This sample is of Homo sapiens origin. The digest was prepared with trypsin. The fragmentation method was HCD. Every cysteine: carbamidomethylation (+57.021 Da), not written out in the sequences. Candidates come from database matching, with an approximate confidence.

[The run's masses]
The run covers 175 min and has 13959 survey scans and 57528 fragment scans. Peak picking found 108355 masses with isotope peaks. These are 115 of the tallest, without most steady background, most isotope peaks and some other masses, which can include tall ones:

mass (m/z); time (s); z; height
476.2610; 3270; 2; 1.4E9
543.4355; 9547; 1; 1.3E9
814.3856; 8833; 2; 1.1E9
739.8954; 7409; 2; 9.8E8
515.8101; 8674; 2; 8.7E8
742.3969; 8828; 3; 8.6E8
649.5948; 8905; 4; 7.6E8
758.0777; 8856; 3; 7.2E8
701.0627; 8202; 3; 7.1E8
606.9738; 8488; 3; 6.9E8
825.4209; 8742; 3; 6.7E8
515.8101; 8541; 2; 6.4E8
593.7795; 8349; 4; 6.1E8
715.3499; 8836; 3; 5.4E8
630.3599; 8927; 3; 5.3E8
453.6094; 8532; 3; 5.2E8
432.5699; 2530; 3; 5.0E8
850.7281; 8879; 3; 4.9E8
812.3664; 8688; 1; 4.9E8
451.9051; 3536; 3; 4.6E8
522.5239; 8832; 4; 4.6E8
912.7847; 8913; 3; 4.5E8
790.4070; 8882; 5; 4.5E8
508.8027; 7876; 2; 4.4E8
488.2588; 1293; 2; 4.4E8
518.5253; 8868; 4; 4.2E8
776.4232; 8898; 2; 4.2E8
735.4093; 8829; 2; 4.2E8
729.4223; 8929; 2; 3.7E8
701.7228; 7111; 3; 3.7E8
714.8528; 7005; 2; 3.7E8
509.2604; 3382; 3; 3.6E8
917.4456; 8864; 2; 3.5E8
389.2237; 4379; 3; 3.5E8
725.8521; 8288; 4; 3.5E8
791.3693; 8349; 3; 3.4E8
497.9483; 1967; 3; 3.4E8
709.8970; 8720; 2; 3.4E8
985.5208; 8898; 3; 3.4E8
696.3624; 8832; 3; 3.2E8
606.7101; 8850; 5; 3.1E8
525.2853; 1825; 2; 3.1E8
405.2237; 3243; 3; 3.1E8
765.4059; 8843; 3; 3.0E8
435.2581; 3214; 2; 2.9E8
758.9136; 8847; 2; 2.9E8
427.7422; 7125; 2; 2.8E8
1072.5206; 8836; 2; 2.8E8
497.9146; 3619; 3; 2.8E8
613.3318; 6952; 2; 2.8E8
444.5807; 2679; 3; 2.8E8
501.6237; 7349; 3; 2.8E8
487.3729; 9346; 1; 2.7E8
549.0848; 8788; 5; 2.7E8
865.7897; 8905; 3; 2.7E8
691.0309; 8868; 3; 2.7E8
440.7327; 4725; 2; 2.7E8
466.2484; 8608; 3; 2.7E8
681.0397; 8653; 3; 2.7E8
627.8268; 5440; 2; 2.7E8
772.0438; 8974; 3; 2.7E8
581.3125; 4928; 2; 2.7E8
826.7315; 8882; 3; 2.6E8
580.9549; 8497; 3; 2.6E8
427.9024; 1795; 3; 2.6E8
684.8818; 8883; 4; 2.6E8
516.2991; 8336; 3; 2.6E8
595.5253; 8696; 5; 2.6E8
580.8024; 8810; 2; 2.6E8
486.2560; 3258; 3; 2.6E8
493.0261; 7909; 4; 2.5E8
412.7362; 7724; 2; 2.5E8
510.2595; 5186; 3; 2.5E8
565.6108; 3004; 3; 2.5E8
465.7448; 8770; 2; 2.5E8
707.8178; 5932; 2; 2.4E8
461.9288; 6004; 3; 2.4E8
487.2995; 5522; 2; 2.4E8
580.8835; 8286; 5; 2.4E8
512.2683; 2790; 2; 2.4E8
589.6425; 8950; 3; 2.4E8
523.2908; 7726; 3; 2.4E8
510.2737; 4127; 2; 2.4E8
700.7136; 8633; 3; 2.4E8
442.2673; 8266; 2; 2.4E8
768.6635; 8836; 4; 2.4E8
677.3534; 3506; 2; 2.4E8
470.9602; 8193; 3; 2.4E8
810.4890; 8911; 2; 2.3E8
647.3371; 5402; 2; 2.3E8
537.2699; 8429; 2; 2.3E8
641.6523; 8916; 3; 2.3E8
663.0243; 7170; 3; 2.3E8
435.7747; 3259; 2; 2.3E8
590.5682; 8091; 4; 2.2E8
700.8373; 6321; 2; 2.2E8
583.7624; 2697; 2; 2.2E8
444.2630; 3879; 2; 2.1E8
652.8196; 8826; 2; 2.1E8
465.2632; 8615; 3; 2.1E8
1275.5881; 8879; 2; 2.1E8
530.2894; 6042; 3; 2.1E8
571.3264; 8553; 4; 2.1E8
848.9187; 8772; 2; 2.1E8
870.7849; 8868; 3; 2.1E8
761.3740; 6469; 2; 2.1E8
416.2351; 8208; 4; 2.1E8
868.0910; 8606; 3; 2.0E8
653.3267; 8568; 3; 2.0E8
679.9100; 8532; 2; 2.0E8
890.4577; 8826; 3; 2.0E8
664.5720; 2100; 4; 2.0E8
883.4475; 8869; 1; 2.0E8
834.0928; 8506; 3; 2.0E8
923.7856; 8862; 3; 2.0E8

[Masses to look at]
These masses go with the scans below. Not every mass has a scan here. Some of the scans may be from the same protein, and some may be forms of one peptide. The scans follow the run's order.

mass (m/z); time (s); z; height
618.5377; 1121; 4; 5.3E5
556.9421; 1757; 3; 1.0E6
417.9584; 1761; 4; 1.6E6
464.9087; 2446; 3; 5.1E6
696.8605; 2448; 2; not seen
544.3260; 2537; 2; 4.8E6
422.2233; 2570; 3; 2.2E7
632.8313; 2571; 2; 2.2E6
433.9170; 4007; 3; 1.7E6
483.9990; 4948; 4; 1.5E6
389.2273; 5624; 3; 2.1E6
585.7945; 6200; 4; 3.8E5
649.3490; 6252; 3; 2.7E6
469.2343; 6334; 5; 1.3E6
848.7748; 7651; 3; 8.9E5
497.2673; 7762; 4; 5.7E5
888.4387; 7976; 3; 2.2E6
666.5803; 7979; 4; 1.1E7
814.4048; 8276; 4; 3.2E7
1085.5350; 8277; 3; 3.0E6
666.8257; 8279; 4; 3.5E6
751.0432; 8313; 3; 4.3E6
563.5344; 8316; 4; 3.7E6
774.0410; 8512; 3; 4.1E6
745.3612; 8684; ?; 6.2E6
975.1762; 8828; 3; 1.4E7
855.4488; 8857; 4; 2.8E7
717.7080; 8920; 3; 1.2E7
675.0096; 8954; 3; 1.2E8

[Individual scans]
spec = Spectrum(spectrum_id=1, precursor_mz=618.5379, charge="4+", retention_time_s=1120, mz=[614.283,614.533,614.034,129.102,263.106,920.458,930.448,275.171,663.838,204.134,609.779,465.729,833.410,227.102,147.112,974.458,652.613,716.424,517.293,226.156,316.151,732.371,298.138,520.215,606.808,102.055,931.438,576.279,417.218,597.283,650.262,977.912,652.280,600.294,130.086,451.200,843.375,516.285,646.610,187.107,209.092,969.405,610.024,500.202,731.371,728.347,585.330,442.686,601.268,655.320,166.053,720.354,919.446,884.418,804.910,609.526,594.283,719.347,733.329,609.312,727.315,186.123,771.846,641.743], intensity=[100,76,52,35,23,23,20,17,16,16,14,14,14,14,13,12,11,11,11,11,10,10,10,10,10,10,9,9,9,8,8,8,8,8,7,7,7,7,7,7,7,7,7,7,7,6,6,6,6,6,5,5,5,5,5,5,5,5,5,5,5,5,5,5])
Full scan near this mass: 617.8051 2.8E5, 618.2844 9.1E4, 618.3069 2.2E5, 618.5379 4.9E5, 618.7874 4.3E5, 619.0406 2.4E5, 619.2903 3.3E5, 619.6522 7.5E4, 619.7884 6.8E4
Match: QERKDEDDENGPKPNSDLEAGK
Confidence: 0.99
Assigned peaks: y1 at 147.11; y2 at 204.13; y3 at 275.17; y5 at 517.29; y7 at 719.35; y8 at 833.41; y9 at 930.45; y9++ at 465.73; y12++ at 606.81; y13++ at 663.84; y14++ at 728.35; y16++ at 843.38; b7++ at 451.20; b17++ at 977.91; b17+++ at 652.28; y1-H2O at 129.10; y1-NH3 at 130.09; y2-H2O at 186.12; y2-NH3 at 187.11; y13-NH3++ at 655.32; b7-NH3++ at 442.69; b8-NH3++ at 500.20; b11-NH3++ at 650.26; b17-NH3++ at 969.41; precursor-H2O++++ at 614.03; precursor-NH3++++ at 614.28; PK internal at 226.16; SDL-H2O internal at 298.14; SDL internal at 316.15; Imm-E at 102.06; precursor-NH3++++ iso1 at 614.53; b17+++ iso1 at 652.61

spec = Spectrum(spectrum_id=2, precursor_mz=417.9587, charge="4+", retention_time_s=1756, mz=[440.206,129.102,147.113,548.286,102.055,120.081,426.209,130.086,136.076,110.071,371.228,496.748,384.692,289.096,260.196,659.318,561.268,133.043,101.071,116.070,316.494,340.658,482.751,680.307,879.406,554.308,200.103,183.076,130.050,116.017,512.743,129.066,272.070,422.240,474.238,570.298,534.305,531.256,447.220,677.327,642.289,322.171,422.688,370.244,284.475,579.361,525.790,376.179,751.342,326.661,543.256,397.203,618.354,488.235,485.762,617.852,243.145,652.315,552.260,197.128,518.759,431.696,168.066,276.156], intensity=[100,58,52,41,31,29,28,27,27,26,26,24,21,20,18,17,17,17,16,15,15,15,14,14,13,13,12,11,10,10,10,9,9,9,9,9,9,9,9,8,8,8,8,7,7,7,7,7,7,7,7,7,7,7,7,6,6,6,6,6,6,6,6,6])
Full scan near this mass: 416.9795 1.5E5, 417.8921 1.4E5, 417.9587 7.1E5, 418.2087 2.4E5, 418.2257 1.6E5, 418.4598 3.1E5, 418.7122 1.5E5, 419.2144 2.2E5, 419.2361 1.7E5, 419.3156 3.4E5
Match: AQHEREQLECQLK
Confidence: 0.99
Assigned peaks: y1 at 147.11; y2 at 260.20; y4 at 548.29; y5 at 677.33; b2 at 200.10; b6 at 751.34; b6++ at 376.18; b7 at 879.41; b7++ at 440.21; b8++ at 496.75; b9++ at 561.27; y1-H2O at 129.10; y1-NH3 at 130.09; y3-H2O at 370.24; y3-NH3 at 371.23; y4-NH3 at 531.26; y5-H2O at 659.32; b2-NH3 at 183.08; b7-NH3++ at 431.70; b8-NH3++ at 488.24; b9-H2O++ at 552.26; CQ internal at 289.10; Imm-Q at 101.07; Imm-E at 102.06; Imm-H at 110.07; Imm-C(cam) at 133.04

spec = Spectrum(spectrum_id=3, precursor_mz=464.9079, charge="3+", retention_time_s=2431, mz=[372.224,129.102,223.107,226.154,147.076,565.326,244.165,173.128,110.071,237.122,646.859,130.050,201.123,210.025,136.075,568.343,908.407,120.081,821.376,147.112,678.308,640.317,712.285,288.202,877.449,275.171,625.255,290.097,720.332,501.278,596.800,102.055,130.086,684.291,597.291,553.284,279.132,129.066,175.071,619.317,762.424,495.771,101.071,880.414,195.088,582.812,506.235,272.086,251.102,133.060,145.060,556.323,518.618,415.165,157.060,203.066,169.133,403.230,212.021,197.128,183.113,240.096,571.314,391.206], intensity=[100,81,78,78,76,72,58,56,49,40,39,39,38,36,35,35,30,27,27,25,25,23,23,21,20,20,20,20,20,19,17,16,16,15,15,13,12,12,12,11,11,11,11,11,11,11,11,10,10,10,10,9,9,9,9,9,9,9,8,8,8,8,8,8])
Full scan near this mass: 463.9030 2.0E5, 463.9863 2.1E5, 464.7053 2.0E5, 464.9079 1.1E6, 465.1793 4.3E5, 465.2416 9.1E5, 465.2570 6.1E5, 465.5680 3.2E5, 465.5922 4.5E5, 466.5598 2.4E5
Match: ISSDLDGHPVPKQ
Confidence: 0.99
Assigned peaks: y1 at 147.08; y2 at 275.17; y3 at 372.22; y5 at 568.34; y7 at 762.42; y8 at 877.45; y9++ at 495.77; y10++ at 553.28; y11++ at 596.80; y12++ at 640.32; b2 at 201.12; y1-H2O at 129.07; y1-NH3 at 130.05; b2-H2O at 183.11; a2 at 173.13; SSD-H2O internal at 272.09; SSD internal at 290.10; GHPV internal at 391.21; Imm-Q at 101.07; Imm-H at 110.07

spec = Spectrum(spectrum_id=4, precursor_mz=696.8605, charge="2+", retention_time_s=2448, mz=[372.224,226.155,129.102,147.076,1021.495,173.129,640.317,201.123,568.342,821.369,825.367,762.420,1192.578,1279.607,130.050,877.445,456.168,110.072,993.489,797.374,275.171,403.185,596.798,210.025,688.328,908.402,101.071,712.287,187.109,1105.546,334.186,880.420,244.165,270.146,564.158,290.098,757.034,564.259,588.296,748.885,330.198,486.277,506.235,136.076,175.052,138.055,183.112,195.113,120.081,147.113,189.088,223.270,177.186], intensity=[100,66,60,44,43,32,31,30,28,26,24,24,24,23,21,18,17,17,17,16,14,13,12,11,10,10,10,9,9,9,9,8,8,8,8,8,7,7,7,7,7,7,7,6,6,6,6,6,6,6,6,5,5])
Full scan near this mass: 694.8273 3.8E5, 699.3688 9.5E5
The same neutral mass as scan 3, at another charge and at about the same time. The peaks in common include scan 3's y1, y2, y3, y5, y7, y8, y11++ and y12++.
Match: ISSDLDGHPVPKQ
Confidence: 0.99
Assigned peaks: y1 at 147.08; y2 at 275.17; y3 at 372.22; y5 at 568.34; y7 at 762.42; y8 at 877.45; y10 at 1105.55; y11 at 1192.58; y11++ at 596.80; y12 at 1279.61; y12++ at 640.32; b2 at 201.12; b4 at 403.19; b7 at 688.33; b8 at 825.37; b10 at 1021.50; y1-NH3 at 130.05; y11-NH3++ at 588.30; b2-H2O at 183.11; b3-H2O at 270.15; a2 at 173.13; a8 at 797.37; PK internal at 226.16; SSD internal at 290.10; HPV internal at 334.19; Imm-Q at 101.07; Imm-H at 110.07

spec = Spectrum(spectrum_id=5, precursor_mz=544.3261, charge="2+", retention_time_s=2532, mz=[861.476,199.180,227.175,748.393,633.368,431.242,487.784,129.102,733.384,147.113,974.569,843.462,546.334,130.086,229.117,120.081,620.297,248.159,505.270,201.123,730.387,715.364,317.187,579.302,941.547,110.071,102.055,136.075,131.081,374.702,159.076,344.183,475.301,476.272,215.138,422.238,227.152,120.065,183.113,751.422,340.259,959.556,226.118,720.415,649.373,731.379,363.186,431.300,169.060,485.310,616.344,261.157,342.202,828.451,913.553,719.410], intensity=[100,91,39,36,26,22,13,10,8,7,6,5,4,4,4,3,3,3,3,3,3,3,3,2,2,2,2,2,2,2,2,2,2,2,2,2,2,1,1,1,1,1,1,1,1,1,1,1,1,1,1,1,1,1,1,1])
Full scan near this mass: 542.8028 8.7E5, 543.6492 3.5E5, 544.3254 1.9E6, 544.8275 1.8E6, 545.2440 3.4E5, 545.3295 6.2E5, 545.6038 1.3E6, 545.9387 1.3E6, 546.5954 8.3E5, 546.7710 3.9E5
Match: LILDSARATK
Confidence: 0.99
Assigned peaks: y1 at 147.11; y2 at 248.16; y4 at 475.30; y5 at 546.33; y6 at 633.37; y6++ at 317.19; y7 at 748.39; y7++ at 374.70; y8 at 861.48; y8++ at 431.24; y9 at 974.57; y9++ at 487.78; b2 at 227.18; b3 at 340.26; b9 at 941.55; y1-H2O at 129.10; y1-NH3 at 130.09; y6-NH3 at 616.34; y7-H2O at 730.39; y8-H2O at 843.46; y8-H2O++ at 422.24; a2 at 199.18; SA-CO internal at 131.08; SA internal at 159.08; LD-CO internal at 201.12; LD internal at 229.12; ILD internal at 342.20

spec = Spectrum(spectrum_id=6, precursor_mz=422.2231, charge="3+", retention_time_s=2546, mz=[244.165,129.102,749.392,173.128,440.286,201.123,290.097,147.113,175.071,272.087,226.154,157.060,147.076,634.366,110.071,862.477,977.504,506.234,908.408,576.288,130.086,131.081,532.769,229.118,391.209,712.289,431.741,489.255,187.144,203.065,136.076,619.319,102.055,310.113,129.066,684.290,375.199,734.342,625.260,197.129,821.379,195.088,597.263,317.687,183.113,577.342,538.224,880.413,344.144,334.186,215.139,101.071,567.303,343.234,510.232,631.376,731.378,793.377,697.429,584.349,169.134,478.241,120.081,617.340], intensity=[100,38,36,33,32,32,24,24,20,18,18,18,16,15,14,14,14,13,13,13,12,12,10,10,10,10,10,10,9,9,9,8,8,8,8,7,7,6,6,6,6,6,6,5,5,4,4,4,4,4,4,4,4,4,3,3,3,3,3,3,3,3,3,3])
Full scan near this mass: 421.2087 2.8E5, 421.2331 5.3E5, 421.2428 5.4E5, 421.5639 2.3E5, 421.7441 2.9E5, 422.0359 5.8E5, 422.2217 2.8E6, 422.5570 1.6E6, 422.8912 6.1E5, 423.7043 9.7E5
Against scan 3, the neutral mass is about 128.05 Da lighter. Recurring here: that scan's b2. Moved by the same mass: that scan's y2 to 147.11 (y1 here), y3 to 244.17 (y2 here), y5 to 440.29 (y4 here), y7 to 634.37 (y6 here), y8 to 749.39 (y7 here).
Match: ISSDLDGHPVPK
Confidence: 0.99
Assigned peaks: y1 at 147.11; y2 at 244.17; y3 at 343.23; y4 at 440.29; y5 at 577.34; y6 at 634.37; y6++ at 317.69; y7 at 749.39; y7++ at 375.20; y8 at 862.48; y8++ at 431.74; y9 at 977.50; y9++ at 489.26; y10++ at 532.77; y11++ at 576.29; b2 at 201.12; y1-H2O at 129.10; y1-NH3 at 130.09; y2-H2O at 226.15; y6-NH3 at 617.34; y7-H2O at 731.38; b2-H2O at 183.11; a2 at 173.13; SS-CO internal at 147.08; SS-H2O internal at 157.06; PV-CO internal at 169.13; SS internal at 175.07; GH internal at 195.09; PV internal at 197.13; SD internal at 203.07; DL internal at 229.12; SSD-H2O internal at 272.09; SSD internal at 290.10; DGH internal at 310.11; HPV internal at 334.19; DLD internal at 344.14; GHPV internal at 391.21; Imm-H at 110.07

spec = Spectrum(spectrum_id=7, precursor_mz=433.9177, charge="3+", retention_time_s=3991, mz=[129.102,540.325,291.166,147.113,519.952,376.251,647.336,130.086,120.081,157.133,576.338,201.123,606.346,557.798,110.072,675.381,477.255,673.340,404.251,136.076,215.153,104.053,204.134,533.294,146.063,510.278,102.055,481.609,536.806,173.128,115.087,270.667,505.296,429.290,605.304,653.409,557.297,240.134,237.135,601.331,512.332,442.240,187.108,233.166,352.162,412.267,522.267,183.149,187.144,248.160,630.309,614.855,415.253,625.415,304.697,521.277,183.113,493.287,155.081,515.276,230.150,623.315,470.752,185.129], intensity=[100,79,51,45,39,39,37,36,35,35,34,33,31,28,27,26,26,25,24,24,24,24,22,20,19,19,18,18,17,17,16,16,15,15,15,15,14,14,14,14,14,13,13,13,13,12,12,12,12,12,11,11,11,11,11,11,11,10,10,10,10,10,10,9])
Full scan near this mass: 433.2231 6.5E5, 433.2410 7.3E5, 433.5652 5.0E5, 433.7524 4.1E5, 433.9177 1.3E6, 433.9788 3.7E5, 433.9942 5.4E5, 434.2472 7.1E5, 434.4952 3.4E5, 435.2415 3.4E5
Match: AARLQINELSGK
Confidence: 0.99
Assigned peaks: y1 at 147.11; y2 at 204.13; y3 at 291.17; y4 at 404.25; y5 at 533.29; y6 at 647.34; y11++ at 614.86; b4 at 412.27; b5 at 540.33; b5++ at 270.67; b6 at 653.41; b9++ at 505.30; y1-H2O at 129.10; y1-NH3 at 130.09; y2-NH3 at 187.11; y6-NH3 at 630.31; y11-NH3++ at 606.35; a2 at 115.09; a5 at 512.33; a6 at 625.42; Imm-E at 102.06

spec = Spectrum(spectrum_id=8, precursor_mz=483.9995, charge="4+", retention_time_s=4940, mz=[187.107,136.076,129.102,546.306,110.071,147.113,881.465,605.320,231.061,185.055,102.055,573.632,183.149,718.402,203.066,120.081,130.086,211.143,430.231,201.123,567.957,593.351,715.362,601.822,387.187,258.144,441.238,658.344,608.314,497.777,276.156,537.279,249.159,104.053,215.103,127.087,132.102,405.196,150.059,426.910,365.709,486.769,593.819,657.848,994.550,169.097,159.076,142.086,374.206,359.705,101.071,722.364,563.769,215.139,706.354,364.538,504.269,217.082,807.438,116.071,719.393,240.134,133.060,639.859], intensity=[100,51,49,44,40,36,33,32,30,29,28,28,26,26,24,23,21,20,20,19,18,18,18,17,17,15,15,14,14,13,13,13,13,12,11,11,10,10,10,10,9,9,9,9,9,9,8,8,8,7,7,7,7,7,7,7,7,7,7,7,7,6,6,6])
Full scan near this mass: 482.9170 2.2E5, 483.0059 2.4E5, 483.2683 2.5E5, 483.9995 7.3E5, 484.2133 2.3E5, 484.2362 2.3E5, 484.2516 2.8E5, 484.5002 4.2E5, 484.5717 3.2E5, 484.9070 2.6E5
Match: DVSVRLHHELENVEEK
Confidence: 0.99
Assigned peaks: y1 at 147.11; y2 at 276.16; y3 at 405.20; y4 at 504.27; y9++ at 563.77; y14+++ at 573.63; b2 at 215.10; b7 at 807.44; b9++ at 537.28; b10++ at 593.82; b11++ at 658.34; b12++ at 715.36; y1-H2O at 129.10; y1-NH3 at 130.09; y2-H2O at 258.14; y3-H2O at 387.19; b12-H2O++ at 706.35; a2 at 187.11; Imm-E at 102.06; Imm-H at 110.07
Probable second peptide in the scan: DDEPLYIGNRMK, 3+, precursor 484.24. Ions: b2 at 231.06; y5 at 605.32; y6 at 718.40; y7 at 881.47; y8 at 994.55

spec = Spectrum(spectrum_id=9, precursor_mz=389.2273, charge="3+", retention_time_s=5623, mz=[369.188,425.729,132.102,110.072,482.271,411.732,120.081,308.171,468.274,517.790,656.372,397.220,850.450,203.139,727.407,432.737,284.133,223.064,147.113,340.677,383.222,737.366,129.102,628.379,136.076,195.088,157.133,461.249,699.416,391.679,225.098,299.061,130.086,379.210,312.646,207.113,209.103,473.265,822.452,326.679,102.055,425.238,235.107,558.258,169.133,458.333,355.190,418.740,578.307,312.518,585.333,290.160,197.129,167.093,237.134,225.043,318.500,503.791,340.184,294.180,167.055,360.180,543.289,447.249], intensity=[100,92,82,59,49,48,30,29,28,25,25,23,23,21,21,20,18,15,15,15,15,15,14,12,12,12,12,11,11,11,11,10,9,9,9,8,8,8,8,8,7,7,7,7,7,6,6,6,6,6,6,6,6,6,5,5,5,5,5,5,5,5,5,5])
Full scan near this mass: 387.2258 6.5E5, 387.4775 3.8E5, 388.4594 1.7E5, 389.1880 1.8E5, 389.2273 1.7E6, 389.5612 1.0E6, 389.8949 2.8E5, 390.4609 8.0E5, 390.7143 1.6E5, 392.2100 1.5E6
Match: LGHASDRIIAL
Confidence: 0.99
Assigned peaks: y1 at 132.10; y2 at 203.14; b3 at 308.17; b4 at 379.21; b7 at 737.37; b7++ at 369.19; b8 at 850.45; b8++ at 425.73; b9++ at 482.27; b10++ at 517.79; b3-H2O at 290.16; b7-H2O++ at 360.18; b9-H2O++ at 473.27; a8 at 822.45; precursor-H2O+++ at 383.22; GH-CO internal at 167.09; GH internal at 195.09; HA internal at 209.10; Imm-H at 110.07

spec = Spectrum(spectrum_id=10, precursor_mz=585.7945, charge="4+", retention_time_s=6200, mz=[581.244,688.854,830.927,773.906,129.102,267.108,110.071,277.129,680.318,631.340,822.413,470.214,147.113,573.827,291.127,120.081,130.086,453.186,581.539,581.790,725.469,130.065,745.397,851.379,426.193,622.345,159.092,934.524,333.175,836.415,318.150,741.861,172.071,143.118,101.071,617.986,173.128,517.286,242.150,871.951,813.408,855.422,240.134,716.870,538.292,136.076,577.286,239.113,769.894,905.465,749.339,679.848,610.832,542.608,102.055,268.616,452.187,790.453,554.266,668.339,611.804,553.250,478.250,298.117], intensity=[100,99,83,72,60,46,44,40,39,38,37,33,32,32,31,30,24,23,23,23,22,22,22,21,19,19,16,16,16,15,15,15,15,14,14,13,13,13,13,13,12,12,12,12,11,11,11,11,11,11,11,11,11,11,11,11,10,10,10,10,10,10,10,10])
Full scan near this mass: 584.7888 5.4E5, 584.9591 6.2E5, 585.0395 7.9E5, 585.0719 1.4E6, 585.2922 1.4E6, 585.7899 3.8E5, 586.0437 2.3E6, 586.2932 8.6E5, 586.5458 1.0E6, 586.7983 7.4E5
Match: HEWQVNGLDDIKDRSTLGEK
Confidence: 0.99
Assigned peaks: y1 at 147.11; y3 at 333.18; y8 at 905.47; y9++ at 517.29; y10++ at 573.83; y11++ at 631.34; y12++ at 688.85; y13++ at 745.40; y14++ at 773.91; y15++ at 830.93; b2 at 267.11; b3 at 453.19; b4 at 581.24; b4++ at 291.13; b5 at 680.32; b7 at 851.38; b7++ at 426.19; y1-H2O at 129.10; y1-NH3 at 130.09; y12-H2O++ at 679.85; y15-NH3++ at 822.41; y16-NH3++ at 871.95; a2 at 239.11; a4 at 553.25; precursor-NH3++++ at 581.54; NG internal at 172.07; Imm-Q at 101.07; Imm-E at 102.06; Imm-H at 110.07; Imm-W at 159.09; precursor-NH3++++ iso1 at 581.79

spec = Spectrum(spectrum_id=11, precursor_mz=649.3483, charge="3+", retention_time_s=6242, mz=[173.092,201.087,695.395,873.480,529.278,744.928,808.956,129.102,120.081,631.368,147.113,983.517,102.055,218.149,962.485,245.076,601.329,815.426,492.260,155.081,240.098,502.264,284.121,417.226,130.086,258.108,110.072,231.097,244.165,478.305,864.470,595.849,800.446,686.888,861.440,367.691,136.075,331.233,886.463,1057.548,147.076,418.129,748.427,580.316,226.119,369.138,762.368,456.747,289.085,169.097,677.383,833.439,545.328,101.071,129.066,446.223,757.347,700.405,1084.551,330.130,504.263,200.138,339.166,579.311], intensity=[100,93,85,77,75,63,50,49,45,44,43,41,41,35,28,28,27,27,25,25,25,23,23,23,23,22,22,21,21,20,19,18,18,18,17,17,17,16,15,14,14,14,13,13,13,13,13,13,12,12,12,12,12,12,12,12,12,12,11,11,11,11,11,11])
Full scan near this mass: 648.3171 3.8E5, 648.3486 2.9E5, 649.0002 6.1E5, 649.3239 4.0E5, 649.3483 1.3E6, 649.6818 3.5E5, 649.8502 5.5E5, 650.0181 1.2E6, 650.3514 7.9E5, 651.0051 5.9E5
Match: AEEQVQATRQEVVFLAK
Confidence: 0.99
Assigned peaks: y1 at 147.11; y2 at 218.15; y3 at 331.23; y4 at 478.31; y9++ at 545.33; y10++ at 595.85; y11++ at 631.37; y12++ at 695.40; y13++ at 744.93; y14++ at 808.96; y15++ at 873.48; b2 at 201.09; b3 at 330.13; y1-H2O at 129.10; y1-NH3 at 130.09; y2-H2O at 200.14; y12-NH3++ at 686.89; y14-NH3++ at 800.45; y15-H2O++ at 864.47; a2 at 173.09; EQ-H2O internal at 240.10; EQ internal at 258.11; Imm-Q at 101.07; Imm-E at 102.06; Imm-F at 120.08

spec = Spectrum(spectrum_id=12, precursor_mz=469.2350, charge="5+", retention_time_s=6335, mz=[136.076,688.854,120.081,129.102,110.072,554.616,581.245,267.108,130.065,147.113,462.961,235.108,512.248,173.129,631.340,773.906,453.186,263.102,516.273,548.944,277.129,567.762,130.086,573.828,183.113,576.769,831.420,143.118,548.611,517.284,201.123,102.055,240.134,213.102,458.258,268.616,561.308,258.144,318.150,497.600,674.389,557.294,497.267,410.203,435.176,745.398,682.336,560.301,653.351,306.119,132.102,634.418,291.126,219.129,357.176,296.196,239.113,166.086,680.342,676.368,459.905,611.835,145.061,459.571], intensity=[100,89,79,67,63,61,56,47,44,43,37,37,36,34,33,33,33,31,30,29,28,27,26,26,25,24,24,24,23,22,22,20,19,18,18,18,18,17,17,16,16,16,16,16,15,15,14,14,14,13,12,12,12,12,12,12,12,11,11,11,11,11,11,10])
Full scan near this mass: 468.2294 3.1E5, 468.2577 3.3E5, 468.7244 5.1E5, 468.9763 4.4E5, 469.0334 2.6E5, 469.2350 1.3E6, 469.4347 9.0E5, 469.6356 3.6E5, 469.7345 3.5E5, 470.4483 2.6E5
Match: HEWQVN(+0.98)GLDDIKDRSTLGEK at M+1
Confidence: 0.90
Assigned peaks: y1 at 147.11; y9++ at 517.28; y10++ at 573.83; y11++ at 631.34; y12++ at 688.85; y12+++ at 459.57; y13++ at 745.40; y13+++ at 497.27; y14++ at 773.91; y14+++ at 516.27; y15++ at 831.42; y15+++ at 554.62; b2 at 267.11; b3 at 453.19; b4 at 581.25; b4++ at 291.13; y1-H2O at 129.10; y1-NH3 at 130.09; y2-H2O at 258.14; y12-NH3++ at 680.34; b3-H2O at 435.18; a2 at 239.11; Imm-E at 102.06; Imm-H at 110.07; y12+++ iso1 at 459.91; y13+++ iso1 at 497.60

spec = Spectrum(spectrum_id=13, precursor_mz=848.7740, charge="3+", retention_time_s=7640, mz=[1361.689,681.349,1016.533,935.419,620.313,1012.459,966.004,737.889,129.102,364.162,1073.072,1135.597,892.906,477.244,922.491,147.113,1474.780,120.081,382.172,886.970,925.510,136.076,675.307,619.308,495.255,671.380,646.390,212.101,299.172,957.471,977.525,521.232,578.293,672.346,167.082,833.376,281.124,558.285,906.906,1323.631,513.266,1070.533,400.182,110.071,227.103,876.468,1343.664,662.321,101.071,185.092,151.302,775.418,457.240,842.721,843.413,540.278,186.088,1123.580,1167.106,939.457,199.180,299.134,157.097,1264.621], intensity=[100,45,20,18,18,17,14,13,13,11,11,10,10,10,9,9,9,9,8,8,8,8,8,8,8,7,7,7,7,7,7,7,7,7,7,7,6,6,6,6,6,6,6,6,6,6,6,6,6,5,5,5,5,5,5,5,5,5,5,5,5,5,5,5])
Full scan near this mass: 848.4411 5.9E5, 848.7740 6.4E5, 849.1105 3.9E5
Match: GGPSTLTSAGQLLPEGTTTETEIRK
Confidence: 0.99
Assigned peaks: y1 at 147.11; y5 at 646.39; y6 at 775.42; y7 at 876.47; y8 at 977.53; y10 at 1135.60; y11 at 1264.62; y12 at 1361.69; y12++ at 681.35; y13 at 1474.78; y13++ at 737.89; y16++ at 886.97; y17++ at 922.49; y18++ at 966.00; y19++ at 1016.53; y20++ at 1073.07; y21++ at 1123.58; y22++ at 1167.11; b3 at 212.10; b4 at 299.13; b5 at 400.18; b6 at 513.27; b11 at 957.47; b12 at 1070.53; y1-H2O at 129.10; y12-H2O at 1343.66; y12-H2O++ at 672.35; b4-H2O at 281.12; b5-H2O at 382.17; b6-H2O at 495.26; b11-H2O at 939.46; PS-CO internal at 157.10; PS-H2O internal at 167.08; PS internal at 185.09; GQ internal at 186.09; PE internal at 227.10; GQL internal at 299.17; Imm-Q at 101.07

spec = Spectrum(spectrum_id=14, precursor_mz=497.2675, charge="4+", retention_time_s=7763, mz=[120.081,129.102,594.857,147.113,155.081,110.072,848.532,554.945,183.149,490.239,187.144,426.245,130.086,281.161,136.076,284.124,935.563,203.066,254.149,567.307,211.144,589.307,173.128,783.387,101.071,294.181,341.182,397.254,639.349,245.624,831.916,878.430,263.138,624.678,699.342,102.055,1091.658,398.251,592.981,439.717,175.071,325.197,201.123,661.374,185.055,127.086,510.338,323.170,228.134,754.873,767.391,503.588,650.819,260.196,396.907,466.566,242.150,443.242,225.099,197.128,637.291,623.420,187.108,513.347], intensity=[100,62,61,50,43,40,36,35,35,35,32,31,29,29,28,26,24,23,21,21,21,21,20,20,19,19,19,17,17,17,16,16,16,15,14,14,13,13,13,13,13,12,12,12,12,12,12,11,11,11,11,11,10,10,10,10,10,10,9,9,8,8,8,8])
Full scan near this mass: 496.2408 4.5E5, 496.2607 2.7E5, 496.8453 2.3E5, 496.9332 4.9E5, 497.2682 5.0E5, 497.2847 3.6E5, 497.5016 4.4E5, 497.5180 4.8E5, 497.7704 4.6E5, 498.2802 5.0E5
Match: LPLPGPYDSRDDFPLRK
Confidence: 0.90
Assigned peaks: y1 at 147.11; y4 at 513.35; y9++ at 567.31; y12++ at 754.87; y12+++ at 503.59; y13++ at 783.39; y14++ at 831.92; y14+++ at 554.95; b2 at 211.14; y1-H2O at 129.10; y1-NH3 at 130.09; a2 at 183.15; Imm-F at 120.08; Imm-Y at 136.08
Probable second peptide in the scan: DSVPGVSPQLLHIK, 3+, precursor 497.28. Ions: b2 at 203.07; y2 at 260.20; y3 at 397.25; y4 at 510.34; y5 at 623.42; y7 at 848.53; y8 at 935.56; y10 at 1091.66

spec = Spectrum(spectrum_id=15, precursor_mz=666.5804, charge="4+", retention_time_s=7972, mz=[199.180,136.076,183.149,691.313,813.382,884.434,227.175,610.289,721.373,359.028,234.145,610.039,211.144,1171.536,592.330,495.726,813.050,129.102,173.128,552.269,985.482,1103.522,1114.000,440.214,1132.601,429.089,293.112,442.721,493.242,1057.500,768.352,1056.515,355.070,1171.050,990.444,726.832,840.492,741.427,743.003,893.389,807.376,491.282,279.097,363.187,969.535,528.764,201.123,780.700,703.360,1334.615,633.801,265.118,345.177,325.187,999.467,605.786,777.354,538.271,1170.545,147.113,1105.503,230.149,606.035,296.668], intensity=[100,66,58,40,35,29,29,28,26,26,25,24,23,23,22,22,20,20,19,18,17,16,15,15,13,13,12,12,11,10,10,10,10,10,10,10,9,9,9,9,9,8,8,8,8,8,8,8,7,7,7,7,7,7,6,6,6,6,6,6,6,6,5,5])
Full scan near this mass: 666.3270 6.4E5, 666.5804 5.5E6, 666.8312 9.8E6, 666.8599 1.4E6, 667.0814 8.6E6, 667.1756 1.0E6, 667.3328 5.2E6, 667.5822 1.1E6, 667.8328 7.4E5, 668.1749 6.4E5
Match: LLPLNDCRYALYDATYETKESK
Confidence: 0.99
Assigned peaks: y1 at 147.11; y2 at 234.15; y3 at 363.19; y4 at 491.28; y5 at 592.33; y5++ at 296.67; y6 at 721.37; y7 at 884.43; y7++ at 442.72; y8 at 985.48; y8++ at 493.24; y9 at 1056.52; y9++ at 528.76; y11 at 1334.62; y16++ at 999.47; y18++ at 1114.00; y18+++ at 743.00; y19++ at 1170.55; y19+++ at 780.70; y20+++ at 813.05; y20++++ at 610.04; b2 at 227.18; y1-H2O at 129.10; y3-H2O at 345.18; y6-H2O at 703.36; a2 at 199.18; LP-CO internal at 183.15; LP internal at 211.14; TK internal at 230.15; TY internal at 265.12; YD internal at 279.10; YE internal at 293.11; PLN internal at 325.19; PLND internal at 440.21; Imm-Y at 136.08; y20++++ iso1 at 610.29; y20+++ iso1 at 813.38; y19++ iso1 at 1171.05

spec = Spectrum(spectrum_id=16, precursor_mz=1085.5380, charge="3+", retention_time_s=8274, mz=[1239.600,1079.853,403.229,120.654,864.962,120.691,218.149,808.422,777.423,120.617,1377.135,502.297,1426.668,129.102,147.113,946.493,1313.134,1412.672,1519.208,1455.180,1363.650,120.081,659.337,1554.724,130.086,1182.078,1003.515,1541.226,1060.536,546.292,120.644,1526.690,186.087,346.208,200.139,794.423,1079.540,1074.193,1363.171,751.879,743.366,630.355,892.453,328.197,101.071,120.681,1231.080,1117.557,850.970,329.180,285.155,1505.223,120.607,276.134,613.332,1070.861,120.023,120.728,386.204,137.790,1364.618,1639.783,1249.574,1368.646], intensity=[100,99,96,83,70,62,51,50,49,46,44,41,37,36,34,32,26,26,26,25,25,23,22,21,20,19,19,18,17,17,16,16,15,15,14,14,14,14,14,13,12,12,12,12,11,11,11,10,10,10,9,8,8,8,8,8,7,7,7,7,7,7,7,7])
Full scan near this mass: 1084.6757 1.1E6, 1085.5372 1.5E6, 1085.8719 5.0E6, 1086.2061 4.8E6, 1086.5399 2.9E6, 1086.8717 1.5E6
Match: GICFIRTSRPENAIIYNNNEDFQVGQAK
Confidence: 0.99
Assigned peaks: y1 at 147.11; y2 at 218.15; y3 at 346.21; y4 at 403.23; y5 at 502.30; y6 at 630.36; y7 at 777.42; y8 at 892.45; y11 at 1249.57; y13 at 1526.69; b9++ at 546.29; b11++ at 659.34; b13++ at 751.88; b14++ at 808.42; b15++ at 864.96; b16++ at 946.49; b17++ at 1003.52; b18++ at 1060.54; b19++ at 1117.56; b20++ at 1182.08; b21++ at 1239.60; b22++ at 1313.13; y1-H2O at 129.10; y1-NH3 at 130.09; y2-H2O at 200.14; y3-H2O at 328.20; y3-NH3 at 329.18; y4-NH3 at 386.20; y6-NH3 at 613.33; b13-NH3++ at 743.37; b21-NH3++ at 1231.08; b23-NH3++ at 1368.65; precursor-H2O+++ at 1079.54; precursor-NH3+++ at 1079.85; NA internal at 186.09; FQ internal at 276.13; QVG internal at 285.16; Imm-Q at 101.07; Imm-F at 120.08

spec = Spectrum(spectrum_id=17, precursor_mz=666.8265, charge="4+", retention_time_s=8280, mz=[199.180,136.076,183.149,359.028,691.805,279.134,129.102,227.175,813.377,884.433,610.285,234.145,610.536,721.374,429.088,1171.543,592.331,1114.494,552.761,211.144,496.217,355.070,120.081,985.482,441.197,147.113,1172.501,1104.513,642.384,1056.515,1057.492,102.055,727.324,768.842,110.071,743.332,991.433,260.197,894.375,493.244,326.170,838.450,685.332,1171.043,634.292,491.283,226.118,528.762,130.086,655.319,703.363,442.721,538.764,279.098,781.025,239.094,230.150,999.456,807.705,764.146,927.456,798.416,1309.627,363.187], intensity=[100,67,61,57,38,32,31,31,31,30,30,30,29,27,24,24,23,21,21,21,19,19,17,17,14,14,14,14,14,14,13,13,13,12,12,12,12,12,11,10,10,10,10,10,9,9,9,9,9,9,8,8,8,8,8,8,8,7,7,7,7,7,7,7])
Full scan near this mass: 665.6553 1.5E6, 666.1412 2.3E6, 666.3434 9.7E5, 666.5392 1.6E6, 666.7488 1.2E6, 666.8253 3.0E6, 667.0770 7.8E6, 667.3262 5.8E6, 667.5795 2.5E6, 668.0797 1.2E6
Compared with scan 15, this peptide measures about 0.98 Da heavier. Recurring here: scan 15's y6, y7, y7++, y8, y8++, y9, y9++ and y16++. Shifted by that mass, divided by the ion's charge: scan 15's y18++ to 1114.49, y18+++ to 743.33, y19++ to 1171.04, y19+++ to 781.03, y20+++ to 813.38.
Match: LLPLN(+0.98)DCRYALYDATYETKESK
Confidence: 0.90
Assigned peaks: y1 at 147.11; y2 at 234.15; y3 at 363.19; y4 at 491.28; y5 at 592.33; y6 at 721.37; y7 at 884.43; y7++ at 442.72; y8 at 985.48; y8++ at 493.24; y9 at 1056.52; y9++ at 528.76; y10 at 1171.54; y16++ at 999.46; y18++ at 1114.49; y18+++ at 743.33; y19++ at 1171.04; y19+++ at 781.03; y20+++ at 813.38; y20++++ at 610.29; b2 at 227.18; y1-H2O at 129.10; y1-NH3 at 130.09; y6-H2O at 703.36; a2 at 199.18; LP-CO internal at 183.15; LP internal at 211.14; TK internal at 230.15; YD internal at 279.10; PLN(+0.98) internal at 326.17; PLN(+0.98)D internal at 441.20; Imm-E at 102.06; Imm-Y at 136.08; y20++++ iso1 at 610.54

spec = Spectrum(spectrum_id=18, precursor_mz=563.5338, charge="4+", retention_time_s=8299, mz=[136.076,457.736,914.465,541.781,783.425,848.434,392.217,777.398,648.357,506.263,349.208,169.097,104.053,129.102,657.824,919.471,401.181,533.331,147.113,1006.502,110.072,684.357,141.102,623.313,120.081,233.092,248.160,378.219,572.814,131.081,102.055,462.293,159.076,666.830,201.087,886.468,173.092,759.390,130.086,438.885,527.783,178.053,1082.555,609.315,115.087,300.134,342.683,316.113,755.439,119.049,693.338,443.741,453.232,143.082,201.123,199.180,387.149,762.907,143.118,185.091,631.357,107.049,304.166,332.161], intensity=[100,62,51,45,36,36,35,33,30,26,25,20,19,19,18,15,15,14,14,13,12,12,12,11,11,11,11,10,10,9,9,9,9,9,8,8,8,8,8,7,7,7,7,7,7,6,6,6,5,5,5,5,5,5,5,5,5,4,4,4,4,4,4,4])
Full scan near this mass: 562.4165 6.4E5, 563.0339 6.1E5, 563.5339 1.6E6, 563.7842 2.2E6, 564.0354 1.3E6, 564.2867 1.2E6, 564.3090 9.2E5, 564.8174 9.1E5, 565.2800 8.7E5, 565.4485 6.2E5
Match: HRGYLGVMPAYSAAEDALTTK
Confidence: 0.99
Assigned peaks: y1 at 147.11; y2 at 248.16; y3 at 349.21; y4 at 462.29; y5 at 533.33; y6 at 648.36; y7 at 777.40; y8 at 848.43; y9 at 919.47; y10 at 1006.50; b6 at 684.36; b6++ at 342.68; b7 at 783.43; b7++ at 392.22; b8 at 914.47; b8++ at 457.74; b9++ at 506.26; b10 at 1082.56; b10++ at 541.78; b11++ at 623.31; b12++ at 666.83; y1-H2O at 129.10; y1-NH3 at 130.09; y7-H2O at 759.39; b12-H2O++ at 657.82; b13-H2O++ at 693.34; a8 at 886.47; AA-CO internal at 115.09; SA-CO internal at 131.08; PA-CO internal at 141.10; AA internal at 143.08; SA internal at 159.08; PA internal at 169.10; AE-CO internal at 173.09; AE internal at 201.09; AED internal at 316.11; PAY internal at 332.16; AAED internal at 387.15; Imm-E at 102.06; Imm-M at 104.05; Imm-H at 110.07; Imm-Y at 136.08

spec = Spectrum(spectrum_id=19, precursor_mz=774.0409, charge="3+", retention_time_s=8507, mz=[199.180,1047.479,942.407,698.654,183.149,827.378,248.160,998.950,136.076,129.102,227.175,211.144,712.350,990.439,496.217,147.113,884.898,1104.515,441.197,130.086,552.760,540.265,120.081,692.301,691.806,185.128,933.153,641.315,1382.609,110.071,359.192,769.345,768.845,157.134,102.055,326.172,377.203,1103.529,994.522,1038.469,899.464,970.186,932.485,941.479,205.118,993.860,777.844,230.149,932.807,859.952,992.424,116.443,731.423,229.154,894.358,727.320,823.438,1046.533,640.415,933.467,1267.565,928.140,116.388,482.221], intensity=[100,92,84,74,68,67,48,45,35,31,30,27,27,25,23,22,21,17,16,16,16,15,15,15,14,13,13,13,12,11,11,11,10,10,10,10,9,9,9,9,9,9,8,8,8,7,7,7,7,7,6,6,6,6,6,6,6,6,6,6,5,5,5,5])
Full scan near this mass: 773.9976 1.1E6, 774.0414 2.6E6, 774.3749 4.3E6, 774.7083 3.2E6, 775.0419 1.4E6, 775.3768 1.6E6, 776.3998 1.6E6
Relative to scan 17, this peptide measures about 344.18 Da lighter. The peaks in common include that scan's b2 and y1. Moved by the same mass: that scan's y5 to 248.16 (y2 here), y6 to 377.20 (y3 here), y7 to 540.27 (y4 here), y8 to 641.32 (y5 here), y9 to 712.35 (y6 here).
Match: LLPLN(+0.98)DCRYALYDATYETK
Confidence: 0.98
Assigned peaks: y1 at 147.11; y2 at 248.16; y3 at 377.20; y4 at 540.27; y5 at 641.32; y6 at 712.35; y7 at 827.38; y8 at 990.44; y9 at 1103.53; y14++ at 884.90; y15++ at 942.41; y16++ at 998.95; y17++ at 1047.48; y17+++ at 698.65; b2 at 227.18; y1-H2O at 129.10; y1-NH3 at 130.09; y2-H2O at 230.15; y3-H2O at 359.19; y17-H2O++ at 1038.47; a2 at 199.18; AL-CO internal at 157.13; LP-CO internal at 183.15; AL internal at 185.13; LP internal at 211.14; PLN(+0.98) internal at 326.17; PLN(+0.98)D internal at 441.20; Imm-E at 102.06; Imm-Y at 136.08

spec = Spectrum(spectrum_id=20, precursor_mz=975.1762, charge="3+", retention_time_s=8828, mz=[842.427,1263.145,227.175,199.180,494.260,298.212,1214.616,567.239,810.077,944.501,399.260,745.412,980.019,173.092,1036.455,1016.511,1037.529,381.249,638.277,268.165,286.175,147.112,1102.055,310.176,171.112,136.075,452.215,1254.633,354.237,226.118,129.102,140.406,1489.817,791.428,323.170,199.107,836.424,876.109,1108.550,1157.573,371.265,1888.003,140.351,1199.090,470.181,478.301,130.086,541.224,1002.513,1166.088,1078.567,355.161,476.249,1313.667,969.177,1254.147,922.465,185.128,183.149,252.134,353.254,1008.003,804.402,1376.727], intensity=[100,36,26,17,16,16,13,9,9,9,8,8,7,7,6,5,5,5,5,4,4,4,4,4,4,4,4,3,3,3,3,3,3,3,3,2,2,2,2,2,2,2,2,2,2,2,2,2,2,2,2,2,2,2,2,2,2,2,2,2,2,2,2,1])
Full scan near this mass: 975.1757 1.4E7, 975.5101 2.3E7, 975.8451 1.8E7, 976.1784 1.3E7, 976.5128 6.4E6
Match: ILATPPQEDAPSVDIANIRMPSLPSYK
Confidence: 0.99
Assigned peaks: y1 at 147.11; y2 at 310.18; y3++ at 199.11; y4 at 494.26; y7 at 791.43; y8 at 922.47; y9 at 1078.57; y12 at 1376.73; y13 at 1489.82; y13++ at 745.41; y17 at 1888.00; y17++ at 944.50; y18++ at 980.02; y19++ at 1037.53; y20++ at 1102.06; y21++ at 1166.09; y22++ at 1214.62; y23++ at 1263.15; y24++ at 1313.67; y24+++ at 876.11; b2 at 227.18; b3 at 298.21; b4 at 399.26; y1-H2O at 129.10; y1-NH3 at 130.09; y4-H2O at 476.25; y21-NH3++ at 1157.57; y23-NH3++ at 1254.63; b4-H2O at 381.25; b5-H2O at 478.30; a2 at 199.18; a4 at 371.27; precursor-H2O+++ at 969.18; AT internal at 173.09; LA internal at 185.13; PQ internal at 226.12; LAT-H2O internal at 268.17; LAT internal at 286.18; PPQ internal at 323.17; PQE internal at 355.16; PPQE internal at 452.22; PQEDA internal at 541.22; PPQED internal at 567.24; PPQEDA internal at 638.28; Imm-Y at 136.08

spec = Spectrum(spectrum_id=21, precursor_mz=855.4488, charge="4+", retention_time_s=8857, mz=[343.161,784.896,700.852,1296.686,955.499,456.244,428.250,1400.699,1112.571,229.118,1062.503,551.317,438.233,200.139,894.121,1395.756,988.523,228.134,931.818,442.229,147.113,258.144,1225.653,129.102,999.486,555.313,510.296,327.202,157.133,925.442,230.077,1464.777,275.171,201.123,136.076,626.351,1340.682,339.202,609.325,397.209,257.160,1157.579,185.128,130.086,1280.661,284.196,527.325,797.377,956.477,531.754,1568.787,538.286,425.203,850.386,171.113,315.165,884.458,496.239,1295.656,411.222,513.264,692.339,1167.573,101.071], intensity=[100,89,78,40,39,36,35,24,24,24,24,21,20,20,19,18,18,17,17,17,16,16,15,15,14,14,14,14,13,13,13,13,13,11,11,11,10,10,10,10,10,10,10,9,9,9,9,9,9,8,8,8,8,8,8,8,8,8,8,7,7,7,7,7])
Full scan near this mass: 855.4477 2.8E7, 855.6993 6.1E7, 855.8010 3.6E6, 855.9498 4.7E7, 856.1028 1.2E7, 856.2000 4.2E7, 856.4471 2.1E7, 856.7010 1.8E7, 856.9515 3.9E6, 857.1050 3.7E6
Match: LDNLVAILDINRLGQSDPAPLQHQMDIYQK
Confidence: 0.99
Assigned peaks: y1 at 147.11; y2 at 275.17; y3 at 438.23; y4 at 551.32; y6 at 797.38; y7 at 925.44; y8 at 1062.50; y8++ at 531.75; y11 at 1400.70; y11++ at 700.85; y13 at 1568.79; y13++ at 784.90; y23++ at 1340.68; y23+++ at 894.12; y24+++ at 931.82; y25+++ at 955.50; y26+++ at 988.52; b2 at 229.12; b3 at 343.16; b4 at 456.24; b5 at 555.31; b6 at 626.35; y1-H2O at 129.10; y1-NH3 at 130.09; y2-H2O at 257.16; y2-NH3 at 258.14; y11-NH3++ at 692.34; b5-NH3 at 538.29; b6-NH3 at 609.33; a2 at 201.12; a3 at 315.17; a4 at 428.25; AI-CO internal at 157.13; VA internal at 171.11; AI internal at 185.13; NL-CO internal at 200.14; NL internal at 228.13; DN internal at 230.08; LVA internal at 284.20; NLV internal at 327.20; PLQ internal at 339.20; DNLV internal at 442.23; Imm-Q at 101.07; Imm-Y at 136.08

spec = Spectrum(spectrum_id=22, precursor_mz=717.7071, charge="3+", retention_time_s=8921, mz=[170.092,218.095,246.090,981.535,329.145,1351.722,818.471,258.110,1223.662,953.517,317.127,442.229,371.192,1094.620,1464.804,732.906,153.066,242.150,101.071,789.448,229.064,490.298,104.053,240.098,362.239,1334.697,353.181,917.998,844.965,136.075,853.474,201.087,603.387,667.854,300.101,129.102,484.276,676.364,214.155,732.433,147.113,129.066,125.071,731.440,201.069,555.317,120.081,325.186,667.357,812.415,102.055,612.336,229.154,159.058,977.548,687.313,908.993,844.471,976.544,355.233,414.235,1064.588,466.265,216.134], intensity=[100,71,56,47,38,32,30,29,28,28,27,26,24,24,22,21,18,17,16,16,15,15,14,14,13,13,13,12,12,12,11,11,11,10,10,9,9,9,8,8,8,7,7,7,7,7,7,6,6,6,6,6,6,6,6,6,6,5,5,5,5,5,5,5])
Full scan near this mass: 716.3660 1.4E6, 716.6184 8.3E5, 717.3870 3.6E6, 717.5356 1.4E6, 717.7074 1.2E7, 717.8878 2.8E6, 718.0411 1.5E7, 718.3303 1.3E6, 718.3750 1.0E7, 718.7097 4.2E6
Match: NMAEQIIQEIYSQIQSKK
Confidence: 0.99
Assigned peaks: y1 at 147.11; y3 at 362.24; y4 at 490.30; y5 at 603.39; y6 at 731.44; y7 at 818.47; y8 at 981.54; y9 at 1094.62; y10 at 1223.66; y10++ at 612.34; y11 at 1351.72; y11++ at 676.36; y12 at 1464.80; y12++ at 732.91; y13++ at 789.45; y14++ at 853.47; y15++ at 918.00; y16++ at 953.52; b2 at 246.09; b3 at 317.13; b6 at 687.31; y1-H2O at 129.10; y11-NH3 at 1334.70; y11-H2O++ at 667.36; y11-NH3++ at 667.85; y14-H2O++ at 844.47; y14-NH3++ at 844.97; y15-H2O++ at 908.99; b2-NH3 at 229.06; b3-NH3 at 300.10; a2 at 218.10; AE internal at 201.09; QI-CO internal at 214.16; SK internal at 216.13; EQ-H2O internal at 240.10; QI internal at 242.15; EQ internal at 258.11; AEQ internal at 329.15; EQI-H2O internal at 353.18; QII internal at 355.23; EQI internal at 371.19; AEQI internal at 442.23; EQII internal at 484.28; Imm-Q at 101.07; Imm-E at 102.06; Imm-M at 104.05; Imm-Y at 136.08

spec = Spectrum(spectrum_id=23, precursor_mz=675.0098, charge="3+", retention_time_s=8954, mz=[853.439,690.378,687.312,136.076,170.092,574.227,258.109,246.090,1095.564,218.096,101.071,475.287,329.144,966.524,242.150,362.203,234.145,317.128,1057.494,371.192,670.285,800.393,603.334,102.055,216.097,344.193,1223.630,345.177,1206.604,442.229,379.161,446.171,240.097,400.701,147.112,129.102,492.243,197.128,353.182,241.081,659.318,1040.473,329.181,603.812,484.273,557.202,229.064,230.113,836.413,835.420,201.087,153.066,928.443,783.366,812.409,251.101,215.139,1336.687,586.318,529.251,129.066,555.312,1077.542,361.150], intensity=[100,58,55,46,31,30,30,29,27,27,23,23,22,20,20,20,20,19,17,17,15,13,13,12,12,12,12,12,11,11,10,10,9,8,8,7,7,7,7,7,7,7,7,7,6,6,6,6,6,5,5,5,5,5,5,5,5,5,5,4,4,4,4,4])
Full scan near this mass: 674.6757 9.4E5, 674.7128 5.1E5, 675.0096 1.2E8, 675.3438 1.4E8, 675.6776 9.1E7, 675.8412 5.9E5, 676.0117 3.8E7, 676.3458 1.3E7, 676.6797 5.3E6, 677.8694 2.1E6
Against scan 22, this peptide measures about 128.09 Da lighter. The peaks in common include that scan's b2, b3, b6 and y1. Moved by the same mass: that scan's y3 to 234.15 (y2 here), y4 to 362.20 (y3 here), y5 to 475.29 (y4 here), y7 to 690.38 (y6 here), y8 to 853.44 (y7 here).
Match: NMAEQIIQEIYSQIQSK
Confidence: 0.99
Assigned peaks: y1 at 147.11; y2 at 234.15; y3 at 362.20; y4 at 475.29; y6 at 690.38; y7 at 853.44; y8 at 966.52; y9 at 1095.56; y10 at 1223.63; b2 at 246.09; b3 at 317.13; b4 at 446.17; b5 at 574.23; b6 at 687.31; b7 at 800.39; b9 at 1057.49; y1-H2O at 129.10; y3-H2O at 344.19; y3-NH3 at 345.18; y5-NH3 at 586.32; y7-NH3 at 836.41; y10-NH3 at 1206.60; b2-NH3 at 229.06; b5-NH3 at 557.20; b6-NH3 at 670.29; b7-NH3 at 783.37; b9-NH3 at 1040.47; a2 at 218.10; a6 at 659.32; AE internal at 201.09; SQ internal at 216.10; EQ-CO internal at 230.11; EQ-H2O internal at 240.10; QI internal at 242.15; YS internal at 251.10; EQ internal at 258.11; AEQ internal at 329.14; SQI internal at 329.18; EQI-H2O internal at 353.18; YSQ-H2O internal at 361.15; EQI internal at 371.19; YSQ internal at 379.16; AEQI internal at 442.23; EQII internal at 484.27; IYSQ internal at 492.24; Imm-Q at 101.07; Imm-E at 102.06; Imm-Y at 136.08

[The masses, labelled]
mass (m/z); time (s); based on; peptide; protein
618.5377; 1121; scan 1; QERKDEDDENGPKPNSDLEAGK; SCN2A
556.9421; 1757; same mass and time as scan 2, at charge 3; AQHEREQLECQLK; TAX1BP1
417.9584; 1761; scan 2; AQHEREQLECQLK; TAX1BP1
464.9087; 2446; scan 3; ISSDLDGHPVPKQ; TKT
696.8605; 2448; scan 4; ISSDLDGHPVPKQ; TKT
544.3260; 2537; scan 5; LILDSARATK; TKT
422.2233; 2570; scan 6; ISSDLDGHPVPK; TKT
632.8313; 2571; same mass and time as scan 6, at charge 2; ISSDLDGHPVPK; TKT
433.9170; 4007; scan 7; AARLQINELSGK; MTCL3
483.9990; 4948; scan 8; DVSVRLHHELENVEEK; MTCL3
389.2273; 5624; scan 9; LGHASDRIIAL; TKT
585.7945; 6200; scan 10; HEWQVNGLDDIKDRSTLGEK; CFL2
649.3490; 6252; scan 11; AEEQVQATRQEVVFLAK; TAX1BP1
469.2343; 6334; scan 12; HEWQVN(+0.98)GLDDIKDRSTLGEK at M+1; CFL2
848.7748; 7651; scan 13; GGPSTLTSAGQLLPEGTTTETEIRK; SCN2A
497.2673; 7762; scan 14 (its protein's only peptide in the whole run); LPLPGPYDSRDDFPLRK; HDAC5 (rests on one peptide)
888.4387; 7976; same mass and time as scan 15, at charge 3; LLPLNDCRYALYDATYETKESK; CFL2
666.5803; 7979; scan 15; LLPLNDCRYALYDATYETKESK; CFL2
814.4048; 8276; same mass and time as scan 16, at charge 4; GICFIRTSRPENAIIYNNNEDFQVGQAK; TKT
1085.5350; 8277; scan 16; GICFIRTSRPENAIIYNNNEDFQVGQAK; TKT
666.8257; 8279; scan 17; LLPLN(+0.98)DCRYALYDATYETKESK; CFL2
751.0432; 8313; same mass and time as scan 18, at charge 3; HRGYLGVMPAYSAAEDALTTK; CRYM
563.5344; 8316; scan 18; HRGYLGVMPAYSAAEDALTTK; CRYM
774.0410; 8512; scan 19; LLPLN(+0.98)DCRYALYDATYETK; CFL2
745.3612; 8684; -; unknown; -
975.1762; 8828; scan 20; ILATPPQEDAPSVDIANIRMPSLPSYK; TKT
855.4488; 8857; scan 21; LDNLVAILDINRLGQSDPAPLQHQMDIYQK; TKT
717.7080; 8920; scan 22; NMAEQIIQEIYSQIQSKK; TKT
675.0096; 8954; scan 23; NMAEQIIQEIYSQIQSK; TKT

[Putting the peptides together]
- Scans 1 and 13: 2 peptides of Sodium channel protein type 2 subunit alpha (SCN2A, Q99250). These scans cover residues 39-60 and 658-682 of its 2005 residues.
- Scans 2 and 11: 2 peptides of Tax1-binding protein 1 (TAX1BP1, Q86VP1). These scans cover residues 262-274 and 359-375 of its 789 residues.
- Scans 3, 4, 5, 6, 9, 16, 20, 21, 22 and 23: 9 peptides of Transketolase (TKT, P29401). These scans cover residues 103-115, 175-204, 265-282, 284-310, 328-338, 466-493 and 544-553 of its 623 residues.
- Scans 7 and 8: 2 peptides of Microtubule cross-linking factor 3 (MTCL3, Q5TF21). These scans cover residues 446-461 and 707-718 of its 947 residues.
- Scans 10, 12, 15, 17 and 19: 3 peptides of Cofilin-2 (CFL2, Q9Y281). These scans cover residues 74-95 and 133-152 of its 166 residues.